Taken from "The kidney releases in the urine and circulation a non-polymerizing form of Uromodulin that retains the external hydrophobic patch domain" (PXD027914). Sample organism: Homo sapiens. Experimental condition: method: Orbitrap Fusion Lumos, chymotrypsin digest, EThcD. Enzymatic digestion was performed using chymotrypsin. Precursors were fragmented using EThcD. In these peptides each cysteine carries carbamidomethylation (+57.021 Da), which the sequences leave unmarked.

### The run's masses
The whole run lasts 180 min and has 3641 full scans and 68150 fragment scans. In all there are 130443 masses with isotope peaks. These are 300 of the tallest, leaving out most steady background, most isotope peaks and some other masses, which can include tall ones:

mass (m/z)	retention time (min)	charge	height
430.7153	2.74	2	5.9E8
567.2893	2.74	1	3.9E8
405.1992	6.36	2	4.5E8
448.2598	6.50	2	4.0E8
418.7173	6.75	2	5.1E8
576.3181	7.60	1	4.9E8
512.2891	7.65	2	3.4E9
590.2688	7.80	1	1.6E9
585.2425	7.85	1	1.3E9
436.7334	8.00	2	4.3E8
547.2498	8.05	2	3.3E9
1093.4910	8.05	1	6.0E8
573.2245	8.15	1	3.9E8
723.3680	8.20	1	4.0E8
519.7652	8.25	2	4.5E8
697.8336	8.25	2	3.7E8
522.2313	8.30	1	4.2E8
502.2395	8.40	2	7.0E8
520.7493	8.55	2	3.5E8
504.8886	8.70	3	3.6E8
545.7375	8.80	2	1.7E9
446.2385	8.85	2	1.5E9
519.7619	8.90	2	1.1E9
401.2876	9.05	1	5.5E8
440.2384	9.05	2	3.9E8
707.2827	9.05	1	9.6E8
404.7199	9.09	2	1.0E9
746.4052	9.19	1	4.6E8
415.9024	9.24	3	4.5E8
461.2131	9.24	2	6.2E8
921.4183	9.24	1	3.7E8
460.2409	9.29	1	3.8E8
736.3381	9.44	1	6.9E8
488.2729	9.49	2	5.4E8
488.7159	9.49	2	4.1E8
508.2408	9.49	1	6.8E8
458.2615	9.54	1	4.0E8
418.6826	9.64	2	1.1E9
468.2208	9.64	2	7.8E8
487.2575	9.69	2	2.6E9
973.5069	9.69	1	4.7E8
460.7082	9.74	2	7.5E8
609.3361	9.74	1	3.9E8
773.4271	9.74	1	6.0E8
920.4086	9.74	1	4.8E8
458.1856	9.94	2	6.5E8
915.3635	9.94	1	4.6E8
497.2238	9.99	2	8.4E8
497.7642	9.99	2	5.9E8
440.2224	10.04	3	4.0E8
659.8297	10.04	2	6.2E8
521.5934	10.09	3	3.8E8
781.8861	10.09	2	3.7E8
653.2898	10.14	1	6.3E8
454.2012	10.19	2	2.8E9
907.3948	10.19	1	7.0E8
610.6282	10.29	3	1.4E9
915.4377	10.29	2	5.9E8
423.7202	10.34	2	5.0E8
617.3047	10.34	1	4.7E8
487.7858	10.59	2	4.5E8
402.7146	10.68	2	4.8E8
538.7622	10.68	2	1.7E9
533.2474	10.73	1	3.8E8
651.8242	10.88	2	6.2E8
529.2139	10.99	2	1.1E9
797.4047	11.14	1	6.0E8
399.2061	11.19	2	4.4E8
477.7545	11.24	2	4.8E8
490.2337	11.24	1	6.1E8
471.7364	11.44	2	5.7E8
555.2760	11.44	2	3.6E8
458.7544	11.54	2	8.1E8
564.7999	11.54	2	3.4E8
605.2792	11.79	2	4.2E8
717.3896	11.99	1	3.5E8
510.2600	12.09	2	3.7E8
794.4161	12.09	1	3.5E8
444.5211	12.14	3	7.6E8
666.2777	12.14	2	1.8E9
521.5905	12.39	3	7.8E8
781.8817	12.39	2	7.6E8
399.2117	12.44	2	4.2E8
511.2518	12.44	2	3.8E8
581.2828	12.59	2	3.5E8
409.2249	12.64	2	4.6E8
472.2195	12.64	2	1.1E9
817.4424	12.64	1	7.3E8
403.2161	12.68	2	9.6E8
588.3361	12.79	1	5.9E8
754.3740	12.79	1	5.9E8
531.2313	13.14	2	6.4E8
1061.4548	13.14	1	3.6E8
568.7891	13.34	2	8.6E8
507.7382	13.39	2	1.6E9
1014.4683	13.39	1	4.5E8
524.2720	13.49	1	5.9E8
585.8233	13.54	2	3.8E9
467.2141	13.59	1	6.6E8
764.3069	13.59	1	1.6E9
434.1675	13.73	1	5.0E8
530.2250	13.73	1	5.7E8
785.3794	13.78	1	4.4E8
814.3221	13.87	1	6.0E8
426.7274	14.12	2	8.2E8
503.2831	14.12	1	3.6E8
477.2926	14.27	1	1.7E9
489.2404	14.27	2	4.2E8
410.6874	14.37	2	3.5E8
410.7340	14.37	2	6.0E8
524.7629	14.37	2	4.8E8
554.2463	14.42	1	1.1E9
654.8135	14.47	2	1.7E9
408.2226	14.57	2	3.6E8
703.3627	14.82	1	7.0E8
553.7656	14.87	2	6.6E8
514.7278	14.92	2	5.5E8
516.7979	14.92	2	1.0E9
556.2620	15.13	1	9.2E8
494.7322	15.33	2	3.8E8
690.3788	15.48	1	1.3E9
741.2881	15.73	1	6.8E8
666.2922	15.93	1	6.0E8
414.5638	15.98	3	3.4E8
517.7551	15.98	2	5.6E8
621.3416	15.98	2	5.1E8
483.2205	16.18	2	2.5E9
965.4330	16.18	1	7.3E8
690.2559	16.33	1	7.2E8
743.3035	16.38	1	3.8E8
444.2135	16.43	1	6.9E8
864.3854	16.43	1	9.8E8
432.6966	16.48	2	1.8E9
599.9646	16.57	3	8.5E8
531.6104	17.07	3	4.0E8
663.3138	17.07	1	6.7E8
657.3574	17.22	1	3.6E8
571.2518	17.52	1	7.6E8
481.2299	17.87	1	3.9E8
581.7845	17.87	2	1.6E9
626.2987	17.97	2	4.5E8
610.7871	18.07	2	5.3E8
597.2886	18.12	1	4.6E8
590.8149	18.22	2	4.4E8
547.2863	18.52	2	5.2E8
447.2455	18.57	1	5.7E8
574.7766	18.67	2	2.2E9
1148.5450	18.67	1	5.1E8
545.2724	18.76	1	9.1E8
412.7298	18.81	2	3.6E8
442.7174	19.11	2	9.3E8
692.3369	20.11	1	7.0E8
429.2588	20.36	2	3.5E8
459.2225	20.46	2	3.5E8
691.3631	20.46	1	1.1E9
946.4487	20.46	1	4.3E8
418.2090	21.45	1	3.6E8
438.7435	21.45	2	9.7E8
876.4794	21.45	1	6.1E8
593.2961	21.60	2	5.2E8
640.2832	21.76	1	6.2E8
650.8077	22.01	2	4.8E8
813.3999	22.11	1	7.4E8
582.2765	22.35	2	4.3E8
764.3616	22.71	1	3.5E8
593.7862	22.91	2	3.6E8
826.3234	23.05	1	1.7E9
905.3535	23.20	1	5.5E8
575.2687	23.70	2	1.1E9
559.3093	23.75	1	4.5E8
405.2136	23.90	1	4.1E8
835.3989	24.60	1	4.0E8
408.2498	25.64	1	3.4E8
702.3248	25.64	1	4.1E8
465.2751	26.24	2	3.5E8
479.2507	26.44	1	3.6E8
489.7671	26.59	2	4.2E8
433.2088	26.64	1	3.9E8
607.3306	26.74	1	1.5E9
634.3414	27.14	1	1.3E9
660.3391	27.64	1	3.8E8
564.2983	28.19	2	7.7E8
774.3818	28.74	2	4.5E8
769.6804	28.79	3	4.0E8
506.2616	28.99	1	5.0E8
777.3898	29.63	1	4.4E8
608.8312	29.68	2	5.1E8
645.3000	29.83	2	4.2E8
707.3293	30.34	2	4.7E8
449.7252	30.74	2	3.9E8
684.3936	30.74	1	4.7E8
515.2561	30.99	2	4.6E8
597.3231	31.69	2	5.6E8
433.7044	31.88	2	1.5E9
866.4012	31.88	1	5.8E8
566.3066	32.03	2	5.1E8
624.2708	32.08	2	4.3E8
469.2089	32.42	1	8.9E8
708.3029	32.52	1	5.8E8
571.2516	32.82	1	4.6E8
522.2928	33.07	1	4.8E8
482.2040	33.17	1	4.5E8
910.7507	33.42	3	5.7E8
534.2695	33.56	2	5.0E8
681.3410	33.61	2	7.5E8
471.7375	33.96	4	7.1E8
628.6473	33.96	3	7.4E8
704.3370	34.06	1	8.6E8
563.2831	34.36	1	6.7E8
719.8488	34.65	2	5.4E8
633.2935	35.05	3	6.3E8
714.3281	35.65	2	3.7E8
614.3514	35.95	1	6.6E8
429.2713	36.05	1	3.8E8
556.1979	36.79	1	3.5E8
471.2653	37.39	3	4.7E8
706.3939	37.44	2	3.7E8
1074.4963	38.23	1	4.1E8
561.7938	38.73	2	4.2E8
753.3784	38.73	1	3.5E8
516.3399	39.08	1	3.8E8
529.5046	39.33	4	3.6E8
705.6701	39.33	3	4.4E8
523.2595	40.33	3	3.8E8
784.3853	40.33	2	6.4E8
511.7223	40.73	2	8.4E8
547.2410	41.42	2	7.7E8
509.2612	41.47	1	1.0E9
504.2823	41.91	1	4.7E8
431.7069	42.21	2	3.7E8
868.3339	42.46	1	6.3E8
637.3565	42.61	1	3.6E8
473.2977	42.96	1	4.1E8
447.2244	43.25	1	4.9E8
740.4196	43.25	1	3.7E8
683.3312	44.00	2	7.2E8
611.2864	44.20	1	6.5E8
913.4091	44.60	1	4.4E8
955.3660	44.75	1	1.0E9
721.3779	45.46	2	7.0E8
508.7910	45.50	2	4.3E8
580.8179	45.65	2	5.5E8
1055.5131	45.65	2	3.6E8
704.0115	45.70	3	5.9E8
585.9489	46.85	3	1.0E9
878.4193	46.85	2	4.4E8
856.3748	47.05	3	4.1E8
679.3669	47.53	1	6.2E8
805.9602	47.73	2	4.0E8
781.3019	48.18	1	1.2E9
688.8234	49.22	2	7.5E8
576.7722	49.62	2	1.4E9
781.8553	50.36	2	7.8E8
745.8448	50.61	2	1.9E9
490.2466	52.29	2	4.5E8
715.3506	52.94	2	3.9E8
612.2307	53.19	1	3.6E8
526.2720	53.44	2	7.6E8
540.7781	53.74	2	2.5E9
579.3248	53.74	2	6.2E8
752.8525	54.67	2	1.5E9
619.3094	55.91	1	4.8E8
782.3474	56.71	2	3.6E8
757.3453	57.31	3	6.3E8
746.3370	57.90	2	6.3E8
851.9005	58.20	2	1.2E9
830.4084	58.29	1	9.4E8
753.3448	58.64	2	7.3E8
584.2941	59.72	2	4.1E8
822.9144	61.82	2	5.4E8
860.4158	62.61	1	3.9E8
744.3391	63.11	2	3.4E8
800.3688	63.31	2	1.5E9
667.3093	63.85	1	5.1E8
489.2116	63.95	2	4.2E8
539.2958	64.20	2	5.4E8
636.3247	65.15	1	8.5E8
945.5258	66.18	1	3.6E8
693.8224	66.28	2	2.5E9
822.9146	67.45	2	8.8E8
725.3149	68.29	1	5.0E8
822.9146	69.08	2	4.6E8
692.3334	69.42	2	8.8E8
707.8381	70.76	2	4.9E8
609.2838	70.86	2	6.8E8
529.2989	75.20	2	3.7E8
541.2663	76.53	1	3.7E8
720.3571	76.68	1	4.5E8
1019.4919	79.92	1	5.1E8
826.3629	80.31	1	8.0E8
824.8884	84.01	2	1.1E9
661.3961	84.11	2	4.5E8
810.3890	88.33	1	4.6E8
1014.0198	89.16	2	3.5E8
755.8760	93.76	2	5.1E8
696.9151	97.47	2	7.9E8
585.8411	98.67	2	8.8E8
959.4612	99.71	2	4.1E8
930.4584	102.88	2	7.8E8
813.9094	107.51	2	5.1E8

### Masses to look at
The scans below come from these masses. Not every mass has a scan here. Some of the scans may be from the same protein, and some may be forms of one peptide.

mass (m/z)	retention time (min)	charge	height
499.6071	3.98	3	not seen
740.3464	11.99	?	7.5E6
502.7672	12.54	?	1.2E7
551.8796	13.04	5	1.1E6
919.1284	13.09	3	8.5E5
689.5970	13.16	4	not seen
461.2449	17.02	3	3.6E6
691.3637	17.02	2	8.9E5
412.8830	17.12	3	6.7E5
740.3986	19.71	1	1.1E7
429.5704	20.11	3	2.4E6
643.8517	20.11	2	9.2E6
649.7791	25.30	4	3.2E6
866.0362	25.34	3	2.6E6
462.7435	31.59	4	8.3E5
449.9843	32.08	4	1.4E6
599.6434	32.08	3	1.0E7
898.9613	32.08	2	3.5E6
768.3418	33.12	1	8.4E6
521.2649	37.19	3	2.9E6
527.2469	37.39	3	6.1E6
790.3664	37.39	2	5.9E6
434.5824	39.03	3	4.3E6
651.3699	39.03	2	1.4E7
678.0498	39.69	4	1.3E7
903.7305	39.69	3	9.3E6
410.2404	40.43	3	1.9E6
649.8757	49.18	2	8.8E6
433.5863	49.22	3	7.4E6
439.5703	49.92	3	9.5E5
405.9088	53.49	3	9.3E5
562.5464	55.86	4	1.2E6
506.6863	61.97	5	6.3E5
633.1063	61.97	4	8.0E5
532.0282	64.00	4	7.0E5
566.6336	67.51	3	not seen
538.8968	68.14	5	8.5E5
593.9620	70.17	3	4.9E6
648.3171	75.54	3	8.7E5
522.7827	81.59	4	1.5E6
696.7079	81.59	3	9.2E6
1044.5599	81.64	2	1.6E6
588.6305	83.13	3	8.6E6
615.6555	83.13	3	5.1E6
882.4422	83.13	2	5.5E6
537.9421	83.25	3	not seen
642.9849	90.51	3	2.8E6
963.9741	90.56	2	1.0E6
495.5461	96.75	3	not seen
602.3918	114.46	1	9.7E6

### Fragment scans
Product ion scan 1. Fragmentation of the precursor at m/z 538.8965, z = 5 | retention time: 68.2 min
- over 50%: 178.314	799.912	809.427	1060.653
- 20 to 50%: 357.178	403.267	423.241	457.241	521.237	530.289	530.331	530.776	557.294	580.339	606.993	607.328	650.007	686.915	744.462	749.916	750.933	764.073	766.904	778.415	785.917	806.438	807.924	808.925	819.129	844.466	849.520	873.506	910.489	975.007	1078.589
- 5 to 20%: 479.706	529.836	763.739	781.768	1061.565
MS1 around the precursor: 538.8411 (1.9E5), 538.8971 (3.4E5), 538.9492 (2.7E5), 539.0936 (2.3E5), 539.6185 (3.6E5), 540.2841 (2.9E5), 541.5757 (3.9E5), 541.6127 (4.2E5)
Shortlist:
  SGIKIIDEKTGVIEHEHPVNKISF 90%
Protein: Disabled homolog 2 (DAB2, P98082)
Fragment annotation: c4 403.267; c11^2 580.339; z16^3 606.993; z16^3+i 607.328; z17^3 650.007; c7 744.462; c14^2 750.933; z20^3 763.739; z20^3+i 764.073; z13^2 766.904; z21^3 806.438; c22^3 819.129; c8 873.506

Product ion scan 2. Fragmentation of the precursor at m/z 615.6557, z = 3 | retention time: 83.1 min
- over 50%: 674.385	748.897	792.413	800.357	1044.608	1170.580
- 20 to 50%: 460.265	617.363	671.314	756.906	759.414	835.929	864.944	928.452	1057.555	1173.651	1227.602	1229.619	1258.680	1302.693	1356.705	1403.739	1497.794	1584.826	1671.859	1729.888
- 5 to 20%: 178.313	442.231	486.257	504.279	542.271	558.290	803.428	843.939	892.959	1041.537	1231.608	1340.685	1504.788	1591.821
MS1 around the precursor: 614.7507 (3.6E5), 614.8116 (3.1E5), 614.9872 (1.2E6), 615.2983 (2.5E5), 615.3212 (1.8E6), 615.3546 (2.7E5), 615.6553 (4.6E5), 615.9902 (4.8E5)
Shortlist: no peptide assigned

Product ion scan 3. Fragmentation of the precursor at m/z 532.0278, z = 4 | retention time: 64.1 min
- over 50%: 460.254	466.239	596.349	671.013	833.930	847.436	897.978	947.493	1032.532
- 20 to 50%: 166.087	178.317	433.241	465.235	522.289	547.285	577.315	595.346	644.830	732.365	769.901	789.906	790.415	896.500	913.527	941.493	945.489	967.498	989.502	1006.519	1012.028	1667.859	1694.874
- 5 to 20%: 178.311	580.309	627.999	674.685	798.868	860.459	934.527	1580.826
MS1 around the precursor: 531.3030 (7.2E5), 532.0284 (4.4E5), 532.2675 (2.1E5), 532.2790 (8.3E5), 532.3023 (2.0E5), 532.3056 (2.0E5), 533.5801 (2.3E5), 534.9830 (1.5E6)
Shortlist:
  SQLSNNAKEAVEHLQKSEL 99%
Protein: Apolipoprotein A-IV (APOA4, P06727)
Fragment annotation: c4 433.241; z4 460.254; c5 547.285; y10^2 577.315; c11^2 580.309; c17^3 627.999; c12^2 644.830; c18^3 671.013; z18^3 674.685; c7 732.365; c14^2 769.901; y14-NH3^2 789.906; z14^2 790.415; c15^2 833.930; z15^2 847.436; c8 860.459; c16^2 897.978; c17^2 941.493; z17^2 947.493; z8 967.498; c9 989.502; z14+H 1580.826; z15+H 1694.874

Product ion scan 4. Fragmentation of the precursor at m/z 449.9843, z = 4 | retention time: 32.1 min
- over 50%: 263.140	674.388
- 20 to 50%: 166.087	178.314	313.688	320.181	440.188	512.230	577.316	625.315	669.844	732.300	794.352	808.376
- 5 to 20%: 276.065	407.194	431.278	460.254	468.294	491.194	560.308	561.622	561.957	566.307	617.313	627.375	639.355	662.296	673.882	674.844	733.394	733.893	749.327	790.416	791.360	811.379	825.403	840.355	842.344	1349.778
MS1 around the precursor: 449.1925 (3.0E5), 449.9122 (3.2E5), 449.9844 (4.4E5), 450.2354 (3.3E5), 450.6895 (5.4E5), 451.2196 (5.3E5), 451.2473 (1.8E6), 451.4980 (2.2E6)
Compared with scan 3, this peptide measures about 328.17 Da lighter. The peaks in common include scan 3's y10^2, z4 and z14^2. Moved by the same mass, divided by the ion's charge: scan 3's c15^2 to 669.844 (c12^2 here), c16^2 to 733.893 (c13^2 here), c18^3 to 561.622 (c15^3 here).
Shortlist:
  SNNAKEAVEHLQKSEL 90%
Protein: Apolipoprotein A-IV (APOA4, P06727)
Fragment annotation: z4 460.254; c15^3 561.622; c15^3+i 561.957; y10^2 577.316; c12^2 669.844; z13^2 733.394; c13^2 733.893; z14^2 790.416

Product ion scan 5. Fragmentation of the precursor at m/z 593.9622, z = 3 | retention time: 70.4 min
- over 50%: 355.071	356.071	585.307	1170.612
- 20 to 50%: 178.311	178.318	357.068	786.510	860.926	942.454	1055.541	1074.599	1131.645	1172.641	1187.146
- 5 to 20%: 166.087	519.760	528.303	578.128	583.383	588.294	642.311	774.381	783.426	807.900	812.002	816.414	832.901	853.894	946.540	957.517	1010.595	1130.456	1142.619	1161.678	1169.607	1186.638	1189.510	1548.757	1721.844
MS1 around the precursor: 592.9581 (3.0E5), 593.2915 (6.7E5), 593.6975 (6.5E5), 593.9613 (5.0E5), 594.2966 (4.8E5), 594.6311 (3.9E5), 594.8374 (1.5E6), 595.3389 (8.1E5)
Shortlist:
  RDM(ox)DVVSGRSVPADIF 60%
Protein: Fibulin-5 (FBLN5, Q9UBX5), if the peptide is right
Fragment annotation: y1 166.087; p-NH3^3 588.294; b15^2 807.900; c15^2 816.414

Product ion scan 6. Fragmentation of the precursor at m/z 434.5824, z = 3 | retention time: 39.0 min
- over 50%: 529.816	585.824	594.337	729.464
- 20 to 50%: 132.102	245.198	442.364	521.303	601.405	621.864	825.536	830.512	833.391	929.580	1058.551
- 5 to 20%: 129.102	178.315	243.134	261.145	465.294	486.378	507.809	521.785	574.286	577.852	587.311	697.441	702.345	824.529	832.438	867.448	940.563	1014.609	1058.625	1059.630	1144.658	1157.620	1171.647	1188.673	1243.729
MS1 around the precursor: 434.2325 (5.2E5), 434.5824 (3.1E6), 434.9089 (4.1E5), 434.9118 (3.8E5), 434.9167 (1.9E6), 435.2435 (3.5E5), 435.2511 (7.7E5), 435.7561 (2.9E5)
Shortlist:
  KVKIDQTVEEL 99%
Protein: Apolipoprotein A-IV (APOA4, P06727)
Fragment annotation: y1 132.102; y2-H2O 243.134; c2 245.198; y2 261.145; c8^2 465.294; c4 486.378; b9^2 521.303; c9^2 529.816; z5 574.286; b10^2 585.824; c10^2 594.337; c5 601.405; z6 702.345; c6 729.464; c7 830.512; y7 833.391; c8 929.580; z9 1058.551; c9 1058.625; c9+i 1059.630; z10 1157.620

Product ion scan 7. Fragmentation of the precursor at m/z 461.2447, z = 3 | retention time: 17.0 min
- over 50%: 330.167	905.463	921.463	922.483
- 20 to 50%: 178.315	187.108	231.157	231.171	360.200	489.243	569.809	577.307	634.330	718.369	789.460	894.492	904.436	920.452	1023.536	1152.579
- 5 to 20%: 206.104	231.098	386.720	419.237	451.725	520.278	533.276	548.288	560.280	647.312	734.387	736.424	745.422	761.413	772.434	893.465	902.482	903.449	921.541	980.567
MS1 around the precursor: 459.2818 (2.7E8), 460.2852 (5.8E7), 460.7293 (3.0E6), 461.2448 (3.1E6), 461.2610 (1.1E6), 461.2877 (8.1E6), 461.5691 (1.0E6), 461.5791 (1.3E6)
Shortlist:
  RGEEASRVHVEL 99%
Protein: Ephrin type-A receptor 1 (EPHA1, P21709)
Fragment annotation: c2 231.157; c3 360.200; c4 489.243; y9^2 520.278; c5 560.280; c10^2 569.809; c11^2 634.330; c6 647.312; z6 736.424; z8 894.492; c8 902.482; z9 1023.536; z10 1152.579

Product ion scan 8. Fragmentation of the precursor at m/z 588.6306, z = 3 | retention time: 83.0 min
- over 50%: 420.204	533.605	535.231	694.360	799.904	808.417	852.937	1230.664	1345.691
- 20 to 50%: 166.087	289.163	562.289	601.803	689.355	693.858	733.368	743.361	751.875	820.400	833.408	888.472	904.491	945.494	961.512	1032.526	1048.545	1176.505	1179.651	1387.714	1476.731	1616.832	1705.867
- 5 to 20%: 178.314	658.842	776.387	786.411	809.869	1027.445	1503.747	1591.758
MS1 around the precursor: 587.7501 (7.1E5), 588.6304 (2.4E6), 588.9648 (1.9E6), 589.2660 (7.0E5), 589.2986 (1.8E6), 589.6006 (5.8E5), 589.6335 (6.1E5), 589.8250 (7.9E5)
Shortlist:
  RDMDVVSGRSVPADIF 99%
Protein: Fibulin-5 (FBLN5, Q9UBX5)
Fragment annotation: y1 166.087; c2 289.163; c3 420.204; c4 535.231; y5 562.289; b11^2 601.803; c12^2 658.842; c13^2 694.360; c6 733.368; b14^2 743.361; c14^2 751.875; b15^2 799.904; c15^2 808.417; c7 820.400; z8 888.472; y8 904.491; z9 945.494; y9 961.512; z10 1032.526; y10 1048.545; z12 1230.664; z13 1345.691; c13 1387.714; z14 1476.731; z15 1591.758

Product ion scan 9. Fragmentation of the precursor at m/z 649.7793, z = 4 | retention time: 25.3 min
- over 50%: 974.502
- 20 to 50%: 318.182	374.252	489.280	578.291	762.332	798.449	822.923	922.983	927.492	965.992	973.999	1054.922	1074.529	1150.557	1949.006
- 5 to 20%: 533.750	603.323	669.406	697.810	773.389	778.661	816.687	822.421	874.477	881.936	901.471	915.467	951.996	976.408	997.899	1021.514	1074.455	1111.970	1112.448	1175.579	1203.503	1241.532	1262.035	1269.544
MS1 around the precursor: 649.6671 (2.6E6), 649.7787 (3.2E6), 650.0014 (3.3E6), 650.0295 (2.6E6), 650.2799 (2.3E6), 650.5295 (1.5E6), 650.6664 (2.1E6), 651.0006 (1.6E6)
Shortlist:
  RISDNRCM(ox)CPAENPGCRDQPF 99%
Protein: Fibulin-5 (FBLN5, Q9UBX5)
Fragment annotation: c3 374.252; c4 489.280; c8^2 533.750; c5 603.323; c11^2 697.810; c12^2 762.332; b19^3 778.661; c20^3 816.687; c16^2 976.408; z16^2 997.899; z17^2 1054.922; z9 1074.455; c18^2 1111.970; z10 1203.503

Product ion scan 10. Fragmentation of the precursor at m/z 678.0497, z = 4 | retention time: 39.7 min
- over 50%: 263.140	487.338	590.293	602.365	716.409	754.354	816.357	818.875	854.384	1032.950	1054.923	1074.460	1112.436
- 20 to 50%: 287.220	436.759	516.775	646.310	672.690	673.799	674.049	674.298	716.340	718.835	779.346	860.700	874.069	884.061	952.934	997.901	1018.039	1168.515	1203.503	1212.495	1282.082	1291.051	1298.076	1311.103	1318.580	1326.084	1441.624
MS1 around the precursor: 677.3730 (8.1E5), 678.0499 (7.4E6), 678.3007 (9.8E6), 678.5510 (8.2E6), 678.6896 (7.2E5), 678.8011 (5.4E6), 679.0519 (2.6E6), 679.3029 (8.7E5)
Relative to scan 9, the neutral mass is about 113.08 Da heavier. Recurring here: scan 9's z9, z10, z16^2 and z17^2. Moved by the same mass, divided by the ion's charge: scan 9's b19^3 to 816.357 (b20^3 here), c3 to 487.338 (c4 here), c4 to 602.365 (c5 here), c5 to 716.409 (c6 here), c8^2 to 590.293 (c9^2 here).
Shortlist:
  LRISDNRCM(ox)CPAENPGCRDQPF 99%
Protein: Fibulin-5 (FBLN5, Q9UBX5)
Fragment annotation: y2 263.140; c2 287.220; c7^2 436.759; c4 487.338; c8^2 516.775; c9^2 590.293; c5 602.365; z5 646.310; p-NH3^4 673.799; p-NH3^4+i 674.049; p-NH3^4+2i 674.298; c6 716.409; c11^2 718.835; c12^2 754.354; c19^3 779.346; b20^3 816.357; c13^2 818.875; c21^3 854.384; z21^3 860.700; c16^2 952.934; z16^2 997.901; c17^2 1032.950; z17^2 1054.923; z9 1074.460; z18^2 1112.436; c19^2 1168.515; z10 1203.503; z20^2 1212.495

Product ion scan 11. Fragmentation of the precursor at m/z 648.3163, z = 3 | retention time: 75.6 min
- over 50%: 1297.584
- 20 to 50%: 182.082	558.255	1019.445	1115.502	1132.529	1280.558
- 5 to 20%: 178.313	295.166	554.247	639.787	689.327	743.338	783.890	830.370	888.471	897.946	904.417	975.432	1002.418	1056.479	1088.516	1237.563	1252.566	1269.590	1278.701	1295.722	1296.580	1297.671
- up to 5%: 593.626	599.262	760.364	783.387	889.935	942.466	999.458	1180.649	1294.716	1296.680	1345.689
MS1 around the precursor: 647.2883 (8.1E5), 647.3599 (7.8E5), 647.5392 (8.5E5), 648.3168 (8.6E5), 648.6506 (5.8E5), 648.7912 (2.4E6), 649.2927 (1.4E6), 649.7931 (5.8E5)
Compared with scan 8, the neutral mass is about 179.06 Da heavier. Shared peaks include scan 8's z8 and z13. Shifted by that mass, divided by the ion's charge: that scan's c3 to 599.262 (c4 here), c7 to 999.458 (c8 here), c13^2 to 783.890 (c14^2 here), c15^2 to 897.946 (c16^2 here).
Shortlist:
  YRDM(ox)DVVSGRSVPADIF 90%
Protein: Fibulin-5 (FBLN5, Q9UBX5)
Fragment annotation: c4 599.262; c14^2 783.890; z8 888.471; c16^2 897.946; c8 999.458; c9 1056.479; z13 1345.689

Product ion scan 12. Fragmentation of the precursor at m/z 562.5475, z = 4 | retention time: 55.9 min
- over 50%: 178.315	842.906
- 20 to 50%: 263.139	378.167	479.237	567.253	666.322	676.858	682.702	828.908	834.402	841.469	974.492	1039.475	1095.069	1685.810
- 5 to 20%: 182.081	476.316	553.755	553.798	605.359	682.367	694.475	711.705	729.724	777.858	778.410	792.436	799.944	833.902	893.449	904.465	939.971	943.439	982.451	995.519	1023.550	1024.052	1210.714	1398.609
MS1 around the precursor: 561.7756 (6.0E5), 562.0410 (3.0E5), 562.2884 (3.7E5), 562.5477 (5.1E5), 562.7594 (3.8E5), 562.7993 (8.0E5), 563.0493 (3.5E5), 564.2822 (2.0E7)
Shortlist:
  DAHPEVRCGEETRIIPRVL 99%
Protein: Protein-tyrosine sulfotransferase 2 (TPST2, O60704)
Fragment annotation: z8^2 476.316; c5 567.253; z10^2 605.359; c6 666.322; z17^3 682.367; z17^3+i 682.702; z6 694.475; c18^3 711.705; c13^2 777.858; y13^2 799.944; c14^2 834.402; z14^2 841.469; c8 982.451; c9 1039.475; z10+H 1210.714; c12 1398.609

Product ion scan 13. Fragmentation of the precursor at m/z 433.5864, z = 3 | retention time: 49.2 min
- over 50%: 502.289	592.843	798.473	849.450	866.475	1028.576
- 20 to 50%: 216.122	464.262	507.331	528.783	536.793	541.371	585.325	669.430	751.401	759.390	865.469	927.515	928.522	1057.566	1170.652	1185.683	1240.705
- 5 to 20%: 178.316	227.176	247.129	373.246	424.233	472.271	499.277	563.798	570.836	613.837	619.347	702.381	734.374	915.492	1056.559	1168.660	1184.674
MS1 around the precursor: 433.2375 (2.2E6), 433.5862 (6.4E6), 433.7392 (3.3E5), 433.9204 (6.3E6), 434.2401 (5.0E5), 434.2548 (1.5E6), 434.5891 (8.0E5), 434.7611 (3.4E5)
Shortlist:
  ILEEEQRIRL 99%
Protein: Formimidoyltransferase-cyclodeaminase (FTCD, O95954)
Fragment annotation: b2 227.176; c3 373.246; z7^2 464.262; y7^2 472.271; c4 502.289; z8^2 528.783; y8^2 536.793; z4 541.371; z9^2 585.325; c9^2 592.843; z5 669.430; c6 759.390; z6 798.473; c7 915.492; z7 927.515; z7+H 928.522; c8 1028.576; z8 1056.559; z8+H 1057.566; z9+H 1170.652; c9 1184.674

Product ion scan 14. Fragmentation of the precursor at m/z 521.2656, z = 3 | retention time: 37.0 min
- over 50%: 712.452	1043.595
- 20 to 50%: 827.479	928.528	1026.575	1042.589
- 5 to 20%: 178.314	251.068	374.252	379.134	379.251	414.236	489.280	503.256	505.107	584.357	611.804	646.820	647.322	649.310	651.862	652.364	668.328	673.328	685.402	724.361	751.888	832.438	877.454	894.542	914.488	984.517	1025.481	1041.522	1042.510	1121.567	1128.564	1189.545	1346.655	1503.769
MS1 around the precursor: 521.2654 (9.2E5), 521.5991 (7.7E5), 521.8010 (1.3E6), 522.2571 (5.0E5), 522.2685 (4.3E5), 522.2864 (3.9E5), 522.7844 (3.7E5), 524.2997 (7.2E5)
Shortlist:
  TVRDCKSFPGGAGPL 99%
Protein: Ephrin type-A receptor 1 (EPHA1, P21709)
Fragment annotation: c3 374.252; y5 414.236; c4 489.280; c11^2 611.804; c12^2 647.322; c5 649.310; z13^2 673.328; c14^2 724.361; z10 914.488; z12 1189.545; z13+H 1346.655

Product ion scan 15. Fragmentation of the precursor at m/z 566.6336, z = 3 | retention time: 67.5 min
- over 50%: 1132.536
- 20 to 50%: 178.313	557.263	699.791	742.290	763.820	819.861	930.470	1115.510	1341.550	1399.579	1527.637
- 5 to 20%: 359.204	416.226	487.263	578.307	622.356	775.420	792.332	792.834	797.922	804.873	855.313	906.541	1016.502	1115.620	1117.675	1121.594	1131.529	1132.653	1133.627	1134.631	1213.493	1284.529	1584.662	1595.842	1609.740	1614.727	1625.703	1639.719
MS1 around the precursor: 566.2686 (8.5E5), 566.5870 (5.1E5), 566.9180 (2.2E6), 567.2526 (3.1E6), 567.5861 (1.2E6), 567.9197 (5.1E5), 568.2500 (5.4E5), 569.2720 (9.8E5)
Shortlist:
  SFLEKDLRDKVNSF 90%
Protein: Apolipoprotein A-IV (APOA4, P06727)
Fragment annotation: z5 578.307; c5 622.356; c13^2 775.420; z13^2 797.922; c9 1121.594; z13+H 1595.842

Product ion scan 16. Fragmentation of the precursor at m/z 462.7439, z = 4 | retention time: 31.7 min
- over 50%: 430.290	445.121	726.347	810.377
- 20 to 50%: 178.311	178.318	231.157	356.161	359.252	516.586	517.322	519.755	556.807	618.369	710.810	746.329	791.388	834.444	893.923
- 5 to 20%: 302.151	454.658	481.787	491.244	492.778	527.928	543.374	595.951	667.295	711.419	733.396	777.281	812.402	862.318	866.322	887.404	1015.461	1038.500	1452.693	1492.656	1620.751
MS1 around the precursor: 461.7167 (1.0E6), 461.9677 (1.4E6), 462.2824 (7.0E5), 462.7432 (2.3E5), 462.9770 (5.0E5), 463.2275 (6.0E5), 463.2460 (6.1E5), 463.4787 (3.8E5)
Shortlist:
  RQKLGPHAGDVEGHLSF 90%
Protein: Apolipoprotein A-IV (APOA4, P06727)
Fragment annotation: c3 430.290; c9^2 481.787; c4 543.374; z8 887.404; z10 1015.461

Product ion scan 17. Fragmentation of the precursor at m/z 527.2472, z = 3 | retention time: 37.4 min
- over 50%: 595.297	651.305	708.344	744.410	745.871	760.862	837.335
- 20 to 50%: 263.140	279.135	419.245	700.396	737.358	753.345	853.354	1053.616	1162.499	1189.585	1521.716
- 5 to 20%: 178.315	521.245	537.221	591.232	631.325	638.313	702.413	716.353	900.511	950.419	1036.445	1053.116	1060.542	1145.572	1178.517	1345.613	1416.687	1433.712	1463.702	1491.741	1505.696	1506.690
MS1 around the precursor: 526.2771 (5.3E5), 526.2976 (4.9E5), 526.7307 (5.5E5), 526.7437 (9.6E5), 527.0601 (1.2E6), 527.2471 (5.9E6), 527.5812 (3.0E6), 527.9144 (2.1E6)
Shortlist:
  KCIDPIRCEEPY 99%
Protein: Fibulin-5 (FBLN5, Q9UBX5)
Fragment annotation: y2 279.135; c3 419.245; p-H2O^3 521.245; y4 537.221; c9^2 595.297; c5 631.325; b10^2 651.305; c11^2 708.344; c6 744.410; z6 837.335; y6 853.354; c7 900.511; z7 950.419; c8 1060.542; z9 1162.499; y9 1178.517; c9 1189.585

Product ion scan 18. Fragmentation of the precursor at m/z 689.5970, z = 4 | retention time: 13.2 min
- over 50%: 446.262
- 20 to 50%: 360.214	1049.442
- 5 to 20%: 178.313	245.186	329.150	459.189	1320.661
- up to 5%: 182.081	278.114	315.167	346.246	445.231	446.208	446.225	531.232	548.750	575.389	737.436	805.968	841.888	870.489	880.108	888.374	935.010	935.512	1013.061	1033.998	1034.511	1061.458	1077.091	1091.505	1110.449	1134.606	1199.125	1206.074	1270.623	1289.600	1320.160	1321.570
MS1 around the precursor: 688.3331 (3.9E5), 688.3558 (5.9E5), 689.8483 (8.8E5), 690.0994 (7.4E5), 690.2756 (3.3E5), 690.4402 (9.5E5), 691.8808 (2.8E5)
Shortlist:
  TVKTKDGVVEITGKHEERQDEHGY 90%
Protein: Heat shock protein beta-1 (HSPB1, P04792)
Fragment annotation: y1 182.081; c3 346.246; c5 575.389; c14^2 737.436; c15^2 805.968; z14^2 841.888; c16^2 870.489; z23^3 880.108; z7 888.374; c17^2 935.010; c17^2+i 935.512; c18^2 1013.061; z18^2 1033.998; c19^2 1077.091; z19^2 1091.505; c20^2 1134.606; c21^2 1199.125; z21^2 1206.074

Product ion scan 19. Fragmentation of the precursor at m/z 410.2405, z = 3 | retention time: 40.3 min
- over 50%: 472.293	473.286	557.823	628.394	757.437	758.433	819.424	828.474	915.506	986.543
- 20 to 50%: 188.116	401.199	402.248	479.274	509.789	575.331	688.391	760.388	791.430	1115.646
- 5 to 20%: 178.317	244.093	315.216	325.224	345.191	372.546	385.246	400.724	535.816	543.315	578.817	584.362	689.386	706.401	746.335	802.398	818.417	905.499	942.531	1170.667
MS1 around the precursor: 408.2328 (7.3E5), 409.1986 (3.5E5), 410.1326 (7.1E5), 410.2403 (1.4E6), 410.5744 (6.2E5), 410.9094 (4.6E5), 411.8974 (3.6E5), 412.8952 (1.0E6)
Shortlist:
  IPPFREASAKL 99%
Protein: Formimidoyltransferase-cyclodeaminase (FTCD, O95954)
Fragment annotation: z3 315.216; c3 325.224; y10^3 372.546; z4 402.248; c4 472.293; z5 473.286; y9^2 509.789; c10^2 557.823; c5 628.394; c6 757.437; z7 758.433; c7 828.474; z8 905.499; c8 915.506; c9 986.543

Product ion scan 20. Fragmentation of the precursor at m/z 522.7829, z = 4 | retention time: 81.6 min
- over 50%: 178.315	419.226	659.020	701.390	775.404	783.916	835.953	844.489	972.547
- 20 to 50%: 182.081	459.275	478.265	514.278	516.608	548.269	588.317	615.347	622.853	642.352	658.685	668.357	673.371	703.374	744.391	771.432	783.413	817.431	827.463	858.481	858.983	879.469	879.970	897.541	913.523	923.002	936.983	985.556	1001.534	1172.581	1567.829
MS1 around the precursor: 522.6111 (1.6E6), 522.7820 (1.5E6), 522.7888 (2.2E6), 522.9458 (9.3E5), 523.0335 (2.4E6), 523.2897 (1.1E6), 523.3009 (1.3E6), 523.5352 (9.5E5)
Shortlist:
  AKDSEKLKEEIGKELEEL 99%
Protein: Apolipoprotein A-IV (APOA4, P06727)
Fragment annotation: c4 419.226; c8^2 459.275; c5 548.269; c10^2 588.317; c17^3 658.685; c17^3+i 659.020; c12^2 673.371; z6 744.391; z13^2 771.432; y7 817.431; z14^2 835.953; c15^2 858.481; c15^2+i 858.983; z15^2 879.469; z15^2+i 879.970; c16^2 923.002; z16^2 936.983; z10 1172.581; b14-H2O 1567.829

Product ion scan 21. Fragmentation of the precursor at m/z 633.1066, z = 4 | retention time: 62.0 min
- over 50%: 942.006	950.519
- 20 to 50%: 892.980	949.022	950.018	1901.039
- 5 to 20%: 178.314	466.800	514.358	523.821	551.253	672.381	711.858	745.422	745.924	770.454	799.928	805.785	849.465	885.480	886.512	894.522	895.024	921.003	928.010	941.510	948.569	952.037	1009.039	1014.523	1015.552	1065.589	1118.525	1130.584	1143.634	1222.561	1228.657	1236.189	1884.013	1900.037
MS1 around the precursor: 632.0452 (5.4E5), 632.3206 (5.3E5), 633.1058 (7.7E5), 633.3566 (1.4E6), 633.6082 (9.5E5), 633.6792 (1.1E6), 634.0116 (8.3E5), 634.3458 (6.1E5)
Shortlist:
  RARLLPHANEVSQKIGDNLREL 90%
Protein: Apolipoprotein A-IV (APOA4, P06727)
Fragment annotation: c8^2 466.800; c4 514.358; c9^2 523.821; c13^2 745.422; c13^2+i 745.924; c21^3 805.785; c16^2 894.522; c16^2+i 895.024; c17^2 952.037

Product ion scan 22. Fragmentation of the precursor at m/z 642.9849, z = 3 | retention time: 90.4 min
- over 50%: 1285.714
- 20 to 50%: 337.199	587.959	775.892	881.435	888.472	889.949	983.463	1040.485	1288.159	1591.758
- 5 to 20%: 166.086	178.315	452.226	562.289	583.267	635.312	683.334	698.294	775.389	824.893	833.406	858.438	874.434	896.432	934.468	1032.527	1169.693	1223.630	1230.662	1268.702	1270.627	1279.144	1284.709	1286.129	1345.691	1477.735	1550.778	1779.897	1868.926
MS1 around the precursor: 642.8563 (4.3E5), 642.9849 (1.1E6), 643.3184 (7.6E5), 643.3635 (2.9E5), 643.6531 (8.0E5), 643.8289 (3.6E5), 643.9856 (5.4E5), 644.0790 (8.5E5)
Against scan 11, this peptide measures about 15.99 Da lighter. Recurring here: that scan's z8 and z13. Shifted by that mass, divided by the ion's charge: that scan's c4 to 583.267, c8 to 983.463, c9 to 1040.485, c14^2 to 775.892, c16^2 to 889.949.
Shortlist:
  YRDMDVVSGRSVPADIF 99%
Protein: Fibulin-5 (FBLN5, Q9UBX5)
Fragment annotation: y1 166.086; c2 337.199; c3 452.226; y5 562.289; c4 583.267; b12^2 683.334; c5 698.294; c14^2 775.892; b15^2 824.893; c15^2 833.406; z16^2 874.434; b16^2 881.435; z8 888.472; c16^2 889.949; c7 896.432; c8 983.463; z10 1032.527; c9 1040.485; z12 1230.662; z13 1345.691; z14+H 1477.735; c14 1550.778; z15 1591.758

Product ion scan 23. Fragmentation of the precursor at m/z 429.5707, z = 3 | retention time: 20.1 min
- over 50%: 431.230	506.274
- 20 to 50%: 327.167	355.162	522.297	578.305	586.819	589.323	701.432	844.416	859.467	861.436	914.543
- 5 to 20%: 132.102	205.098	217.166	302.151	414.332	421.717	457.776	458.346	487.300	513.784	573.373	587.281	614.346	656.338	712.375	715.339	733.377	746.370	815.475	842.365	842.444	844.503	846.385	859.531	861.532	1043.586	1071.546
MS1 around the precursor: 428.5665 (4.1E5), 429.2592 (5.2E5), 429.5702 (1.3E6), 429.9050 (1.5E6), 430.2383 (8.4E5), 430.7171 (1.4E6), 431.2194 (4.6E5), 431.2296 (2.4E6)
Shortlist:
  KAKIDQNVEEL 99%
Protein: Apolipoprotein A-IV (APOA4, P06727)
Fragment annotation: y1 132.102; c2 217.166; c8^2 457.776; c4 458.346; b9^2 513.784; c9^2 522.297; c5 573.373; b10^2 578.305; c10^2 586.819; z5 587.281; c6 701.432; z6 715.339; c7 815.475; y7 846.385; c8 914.543; c9 1043.586; z9 1071.546

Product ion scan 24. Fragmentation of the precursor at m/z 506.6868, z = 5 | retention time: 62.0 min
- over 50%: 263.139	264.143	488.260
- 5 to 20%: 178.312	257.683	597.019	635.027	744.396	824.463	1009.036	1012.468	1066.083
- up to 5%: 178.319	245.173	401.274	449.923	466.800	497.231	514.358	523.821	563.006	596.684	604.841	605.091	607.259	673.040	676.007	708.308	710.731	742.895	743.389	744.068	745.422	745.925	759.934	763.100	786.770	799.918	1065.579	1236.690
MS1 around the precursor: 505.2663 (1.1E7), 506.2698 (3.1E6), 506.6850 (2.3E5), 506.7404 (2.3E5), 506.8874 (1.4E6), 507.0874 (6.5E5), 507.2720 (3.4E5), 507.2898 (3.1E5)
The same neutral mass as scan 21, at another charge and at about the same time. The peaks in common include that scan's c4, c8^2, c9^2 and c13^2.
Shortlist:
  RARLLPHANEVSQKIGDNLREL 90%
Protein: Apolipoprotein A-IV (APOA4, P06727)
Fragment annotation: c2 245.173; c4^2 257.683; c3 401.274; c8^2 466.800; c4 514.358; c9^2 523.821; c16^3 596.684; c16^3+i 597.019; c17^3 635.027; c18^3 673.040; c19^3 710.731; z13^2 742.895; z6 743.389; c13^2 745.422; c13^2+i 745.925; z14^2 799.918

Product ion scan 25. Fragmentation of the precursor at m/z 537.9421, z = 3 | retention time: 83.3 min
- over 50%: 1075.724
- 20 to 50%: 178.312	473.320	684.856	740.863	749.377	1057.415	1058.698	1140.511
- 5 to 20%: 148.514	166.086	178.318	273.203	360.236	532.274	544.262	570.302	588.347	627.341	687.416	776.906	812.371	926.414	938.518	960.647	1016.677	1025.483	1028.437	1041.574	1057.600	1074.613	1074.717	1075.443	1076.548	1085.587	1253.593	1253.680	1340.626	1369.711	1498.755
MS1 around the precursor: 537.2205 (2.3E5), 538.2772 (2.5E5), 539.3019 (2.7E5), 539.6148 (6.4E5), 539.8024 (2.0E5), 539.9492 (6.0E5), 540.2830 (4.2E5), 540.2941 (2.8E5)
Shortlist:
  RVSLDVNHFAPDEL 99%
Protein: Heat shock protein beta-1 (HSPB1, P04792)
Fragment annotation: c2 273.203; c3 360.236; c4 473.320; y5 544.262; b10^2 570.302; c5 588.347; c11^2 627.341; c12^2 684.856; c6 687.416; b13^2 740.863; c13^2 749.377; z7 812.371; z8 926.414; c8 938.518; z9 1025.483; c9 1085.587; z10 1140.511; z11 1253.593; c11 1253.680; z12 1340.626

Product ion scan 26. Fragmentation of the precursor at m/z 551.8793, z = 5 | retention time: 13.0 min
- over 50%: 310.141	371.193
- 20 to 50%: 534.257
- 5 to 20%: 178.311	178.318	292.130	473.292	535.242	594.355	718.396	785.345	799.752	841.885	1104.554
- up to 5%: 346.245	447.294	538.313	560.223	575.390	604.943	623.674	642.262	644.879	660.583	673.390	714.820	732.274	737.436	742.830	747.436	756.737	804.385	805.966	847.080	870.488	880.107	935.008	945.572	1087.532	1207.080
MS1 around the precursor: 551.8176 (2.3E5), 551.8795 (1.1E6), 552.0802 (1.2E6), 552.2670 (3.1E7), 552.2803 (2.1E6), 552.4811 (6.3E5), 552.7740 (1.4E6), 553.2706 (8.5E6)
The same neutral mass as scan 18, at another charge and at about the same time. Shared peaks include that scan's c3, c5, c14^2, c15^2, c16^2, c17^2, z14^2 and z23^3.
Shortlist:
  TVKTKDGVVEITGKHEERQDEHGY 99%
Protein: Heat shock protein beta-1 (HSPB1, P04792)
Fragment annotation: c3 346.245; DGVV internal 371.193; c4 447.294; c9^2 473.292; c5 575.390; c11^2 594.355; c17^3 623.674; z10^2 642.262; c12^2 644.879; b6 673.390; c19^3 718.396; z6 732.274; c14^2 737.436; y12^2 742.830; c7 747.436; c20^3 756.737; z13^2 785.345; c21^3 799.752; z21^3 804.385; c15^2 805.966; z14^2 841.885; z22^3 847.080; c16^2 870.488; z23^3 880.107; c17^2 935.008; c9 945.572

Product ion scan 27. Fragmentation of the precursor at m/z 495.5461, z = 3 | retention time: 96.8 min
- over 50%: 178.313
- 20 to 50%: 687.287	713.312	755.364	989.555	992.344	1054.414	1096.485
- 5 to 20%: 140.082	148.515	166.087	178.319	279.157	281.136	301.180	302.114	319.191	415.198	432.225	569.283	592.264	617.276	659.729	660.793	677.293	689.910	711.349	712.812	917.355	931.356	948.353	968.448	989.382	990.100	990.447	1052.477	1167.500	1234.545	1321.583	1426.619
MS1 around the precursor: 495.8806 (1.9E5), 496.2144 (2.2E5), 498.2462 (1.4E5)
Shortlist:
  DWIHWDPEHSY 99%
Protein: 1,4-alpha-glucan-branching enzyme (GBE1, Q04446)
Fragment annotation: b2 302.114; b3 415.198; c3 432.225; c4 569.283; y9^2 592.264; c9^2 617.276; c10^2 660.793; z10^2 677.293; c5 755.364; z7 917.355; z8 1054.414; c8 1096.485; z9 1167.500

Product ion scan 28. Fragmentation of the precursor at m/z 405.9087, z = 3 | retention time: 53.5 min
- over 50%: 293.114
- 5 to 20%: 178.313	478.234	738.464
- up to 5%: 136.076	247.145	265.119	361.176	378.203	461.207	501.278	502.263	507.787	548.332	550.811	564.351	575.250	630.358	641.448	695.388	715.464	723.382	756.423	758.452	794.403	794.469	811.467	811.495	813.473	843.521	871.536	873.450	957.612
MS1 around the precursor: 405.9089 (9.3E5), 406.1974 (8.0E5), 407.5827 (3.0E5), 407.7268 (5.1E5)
Shortlist:
  AGDLQKKLVPF 90%
Protein: Apolipoprotein A-IV (APOA4, P06727)
Fragment annotation: c5 502.263; c6 630.358; z6 715.464; c7 758.452; z7 843.521; c8 871.536; z8+H 957.612

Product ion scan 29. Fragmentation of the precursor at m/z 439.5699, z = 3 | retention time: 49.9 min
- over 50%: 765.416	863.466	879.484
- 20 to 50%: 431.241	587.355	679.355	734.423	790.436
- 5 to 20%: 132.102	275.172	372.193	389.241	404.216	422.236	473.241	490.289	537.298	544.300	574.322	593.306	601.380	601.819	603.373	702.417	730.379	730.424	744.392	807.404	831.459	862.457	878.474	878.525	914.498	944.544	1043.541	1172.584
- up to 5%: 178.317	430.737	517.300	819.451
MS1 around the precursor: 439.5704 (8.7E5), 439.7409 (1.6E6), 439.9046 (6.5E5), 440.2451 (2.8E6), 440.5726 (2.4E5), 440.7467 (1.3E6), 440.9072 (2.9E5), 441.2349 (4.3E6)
Compared with scan 20, the neutral mass is about 771.41 Da lighter. Shared peaks include that scan's z6 and z10. Shifted by that mass, divided by the ion's charge: that scan's c16^2 to 537.298 (c9^2 here).
Shortlist:
  KEEIGKELEEL 99%
Protein: Apolipoprotein A-IV (APOA4, P06727)
Fragment annotation: y1 132.102; c2 275.172; y6-NH3^2 372.193; c3 404.216; c4 517.300; c9^2 537.298; c5 574.322; b10^2 593.306; c10^2 601.819; c6 702.417; z6 744.392; c7 831.459; z8 914.498; c8 944.544; z9 1043.541; z10 1172.584

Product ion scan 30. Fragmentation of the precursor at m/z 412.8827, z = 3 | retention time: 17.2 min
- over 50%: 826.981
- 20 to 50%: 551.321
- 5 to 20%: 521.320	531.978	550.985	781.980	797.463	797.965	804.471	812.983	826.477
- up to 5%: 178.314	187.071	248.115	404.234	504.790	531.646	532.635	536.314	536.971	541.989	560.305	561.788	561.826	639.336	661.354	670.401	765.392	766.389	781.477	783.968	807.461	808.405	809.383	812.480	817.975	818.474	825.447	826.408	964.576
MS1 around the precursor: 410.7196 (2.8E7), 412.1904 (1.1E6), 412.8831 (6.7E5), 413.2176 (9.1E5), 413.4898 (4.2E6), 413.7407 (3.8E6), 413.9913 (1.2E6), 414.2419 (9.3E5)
Shortlist:
  QASLRPHADEL 80%
Protein: Apolipoprotein A-IV (APOA4, P06727), if the peptide is right
Fragment annotation: c7^2 404.234; c10^2 561.788; c6 670.401; c7 807.461

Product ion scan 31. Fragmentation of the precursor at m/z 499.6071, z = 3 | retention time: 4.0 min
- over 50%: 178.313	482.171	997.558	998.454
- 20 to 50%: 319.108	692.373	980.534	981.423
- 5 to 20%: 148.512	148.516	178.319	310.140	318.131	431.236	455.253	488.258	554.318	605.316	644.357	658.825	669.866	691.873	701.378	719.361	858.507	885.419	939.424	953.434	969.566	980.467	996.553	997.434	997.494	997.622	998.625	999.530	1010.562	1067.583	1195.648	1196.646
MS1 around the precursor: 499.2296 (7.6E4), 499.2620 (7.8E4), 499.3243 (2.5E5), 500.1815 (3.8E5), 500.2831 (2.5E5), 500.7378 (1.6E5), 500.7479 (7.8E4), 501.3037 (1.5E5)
Shortlist:
  REQGRGKDQPGRL 99%
Protein: Formimidoyltransferase-cyclodeaminase (FTCD, O95954)
Fragment annotation: c3 431.236; c4 488.258; z5 554.318; c5 644.357; c12^2 691.873; c6 701.378; z9 1010.562; z10 1067.583; z11 1195.648; z11+H 1196.646

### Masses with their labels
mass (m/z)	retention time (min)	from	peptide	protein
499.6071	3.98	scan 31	REQGRGKDQPGRL	FTCD
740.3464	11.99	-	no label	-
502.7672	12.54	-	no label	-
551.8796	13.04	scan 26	TVKTKDGVVEITGKHEERQDEHGY	HSPB1
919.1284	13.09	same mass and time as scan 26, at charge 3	TVKTKDGVVEITGKHEERQDEHGY	HSPB1
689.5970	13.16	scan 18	TVKTKDGVVEITGKHEERQDEHGY	HSPB1
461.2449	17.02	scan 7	RGEEASRVHVEL	EPHA1
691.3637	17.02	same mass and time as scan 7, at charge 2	RGEEASRVHVEL	EPHA1
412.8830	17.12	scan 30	QASLRPHADEL (uncertain)	APOA4, if the peptide is right
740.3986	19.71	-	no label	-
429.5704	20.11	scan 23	KAKIDQNVEEL	APOA4
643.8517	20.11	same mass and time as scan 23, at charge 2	KAKIDQNVEEL	APOA4
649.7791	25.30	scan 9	RISDNRCM(ox)CPAENPGCRDQPF	FBLN5
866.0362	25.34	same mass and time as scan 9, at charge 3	RISDNRCM(ox)CPAENPGCRDQPF	FBLN5
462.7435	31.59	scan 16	RQKLGPHAGDVEGHLSF	APOA4
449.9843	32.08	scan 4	SNNAKEAVEHLQKSEL	APOA4
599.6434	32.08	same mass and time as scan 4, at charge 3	SNNAKEAVEHLQKSEL	APOA4
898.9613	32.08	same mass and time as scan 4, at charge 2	SNNAKEAVEHLQKSEL	APOA4
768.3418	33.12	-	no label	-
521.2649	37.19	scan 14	TVRDCKSFPGGAGPL	EPHA1
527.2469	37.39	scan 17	KCIDPIRCEEPY	FBLN5
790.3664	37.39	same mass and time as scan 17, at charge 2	KCIDPIRCEEPY	FBLN5
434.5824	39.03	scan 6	KVKIDQTVEEL	APOA4
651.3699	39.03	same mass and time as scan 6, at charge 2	KVKIDQTVEEL	APOA4
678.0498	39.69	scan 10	LRISDNRCM(ox)CPAENPGCRDQPF	FBLN5
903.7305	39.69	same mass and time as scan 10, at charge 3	LRISDNRCM(ox)CPAENPGCRDQPF	FBLN5
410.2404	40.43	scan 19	IPPFREASAKL	FTCD
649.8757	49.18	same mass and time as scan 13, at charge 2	ILEEEQRIRL	FTCD
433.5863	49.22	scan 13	ILEEEQRIRL	FTCD
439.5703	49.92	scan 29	KEEIGKELEEL	APOA4
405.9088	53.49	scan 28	AGDLQKKLVPF	APOA4
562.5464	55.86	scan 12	DAHPEVRCGEETRIIPRVL	TPST2
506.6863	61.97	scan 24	RARLLPHANEVSQKIGDNLREL	APOA4
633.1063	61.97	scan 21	RARLLPHANEVSQKIGDNLREL	APOA4
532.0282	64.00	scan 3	SQLSNNAKEAVEHLQKSEL	APOA4
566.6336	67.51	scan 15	SFLEKDLRDKVNSF	APOA4
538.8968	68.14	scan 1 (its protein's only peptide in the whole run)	SGIKIIDEKTGVIEHEHPVNKISF	DAB2 (rests on one peptide)
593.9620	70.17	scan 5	RDM(ox)DVVSGRSVPADIF (uncertain)	FBLN5, if the peptide is right
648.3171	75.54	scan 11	YRDM(ox)DVVSGRSVPADIF	FBLN5
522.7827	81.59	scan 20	AKDSEKLKEEIGKELEEL	APOA4
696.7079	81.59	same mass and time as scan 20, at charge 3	AKDSEKLKEEIGKELEEL	APOA4
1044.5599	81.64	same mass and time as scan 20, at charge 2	AKDSEKLKEEIGKELEEL	APOA4
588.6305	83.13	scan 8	RDMDVVSGRSVPADIF	FBLN5
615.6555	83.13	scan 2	no label	-
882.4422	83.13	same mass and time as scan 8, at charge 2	RDMDVVSGRSVPADIF	FBLN5
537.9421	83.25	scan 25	RVSLDVNHFAPDEL	HSPB1
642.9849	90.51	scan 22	YRDMDVVSGRSVPADIF	FBLN5
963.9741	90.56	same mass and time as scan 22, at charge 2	YRDMDVVSGRSVPADIF	FBLN5
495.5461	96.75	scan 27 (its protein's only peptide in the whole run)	DWIHWDPEHSY	GBE1 (rests on one peptide)
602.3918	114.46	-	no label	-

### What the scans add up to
- Scans 3, 4, 6, 15, 16, 20, 21, 23, 24, 28 and 29: 10 peptides of Apolipoprotein A-IV (APOA4, P06727). These scans cover residues 36-54, 73-83, 92-131, 187-197, 209-219 and 326-354 of its 396 residues. Scan 30 may belong here too.
- Scans 7 and 14: 2 peptides of Ephrin type-A receptor 1 (EPHA1, P21709). These scans cover residues 88-99 and 102-116 of its 976 residues.
- Scans 8, 9, 10, 11, 17 and 22: 5 peptides of Fibulin-5 (FBLN5, Q9UBX5). These scans cover residues 313-346 and 350-366 of its 448 residues. Scan 5 may belong here too.
- Scans 13, 19 and 31: 3 peptides of Formimidoyltransferase-cyclodeaminase (FTCD, O95954). These scans cover residues 204-216, 293-302 and 395-405 of its 541 residues.
- Scans 18, 25 and 26: 2 peptides of Heat shock protein beta-1 (HSPB1, P04792). These scans cover residues 96-133 of its 205 residues.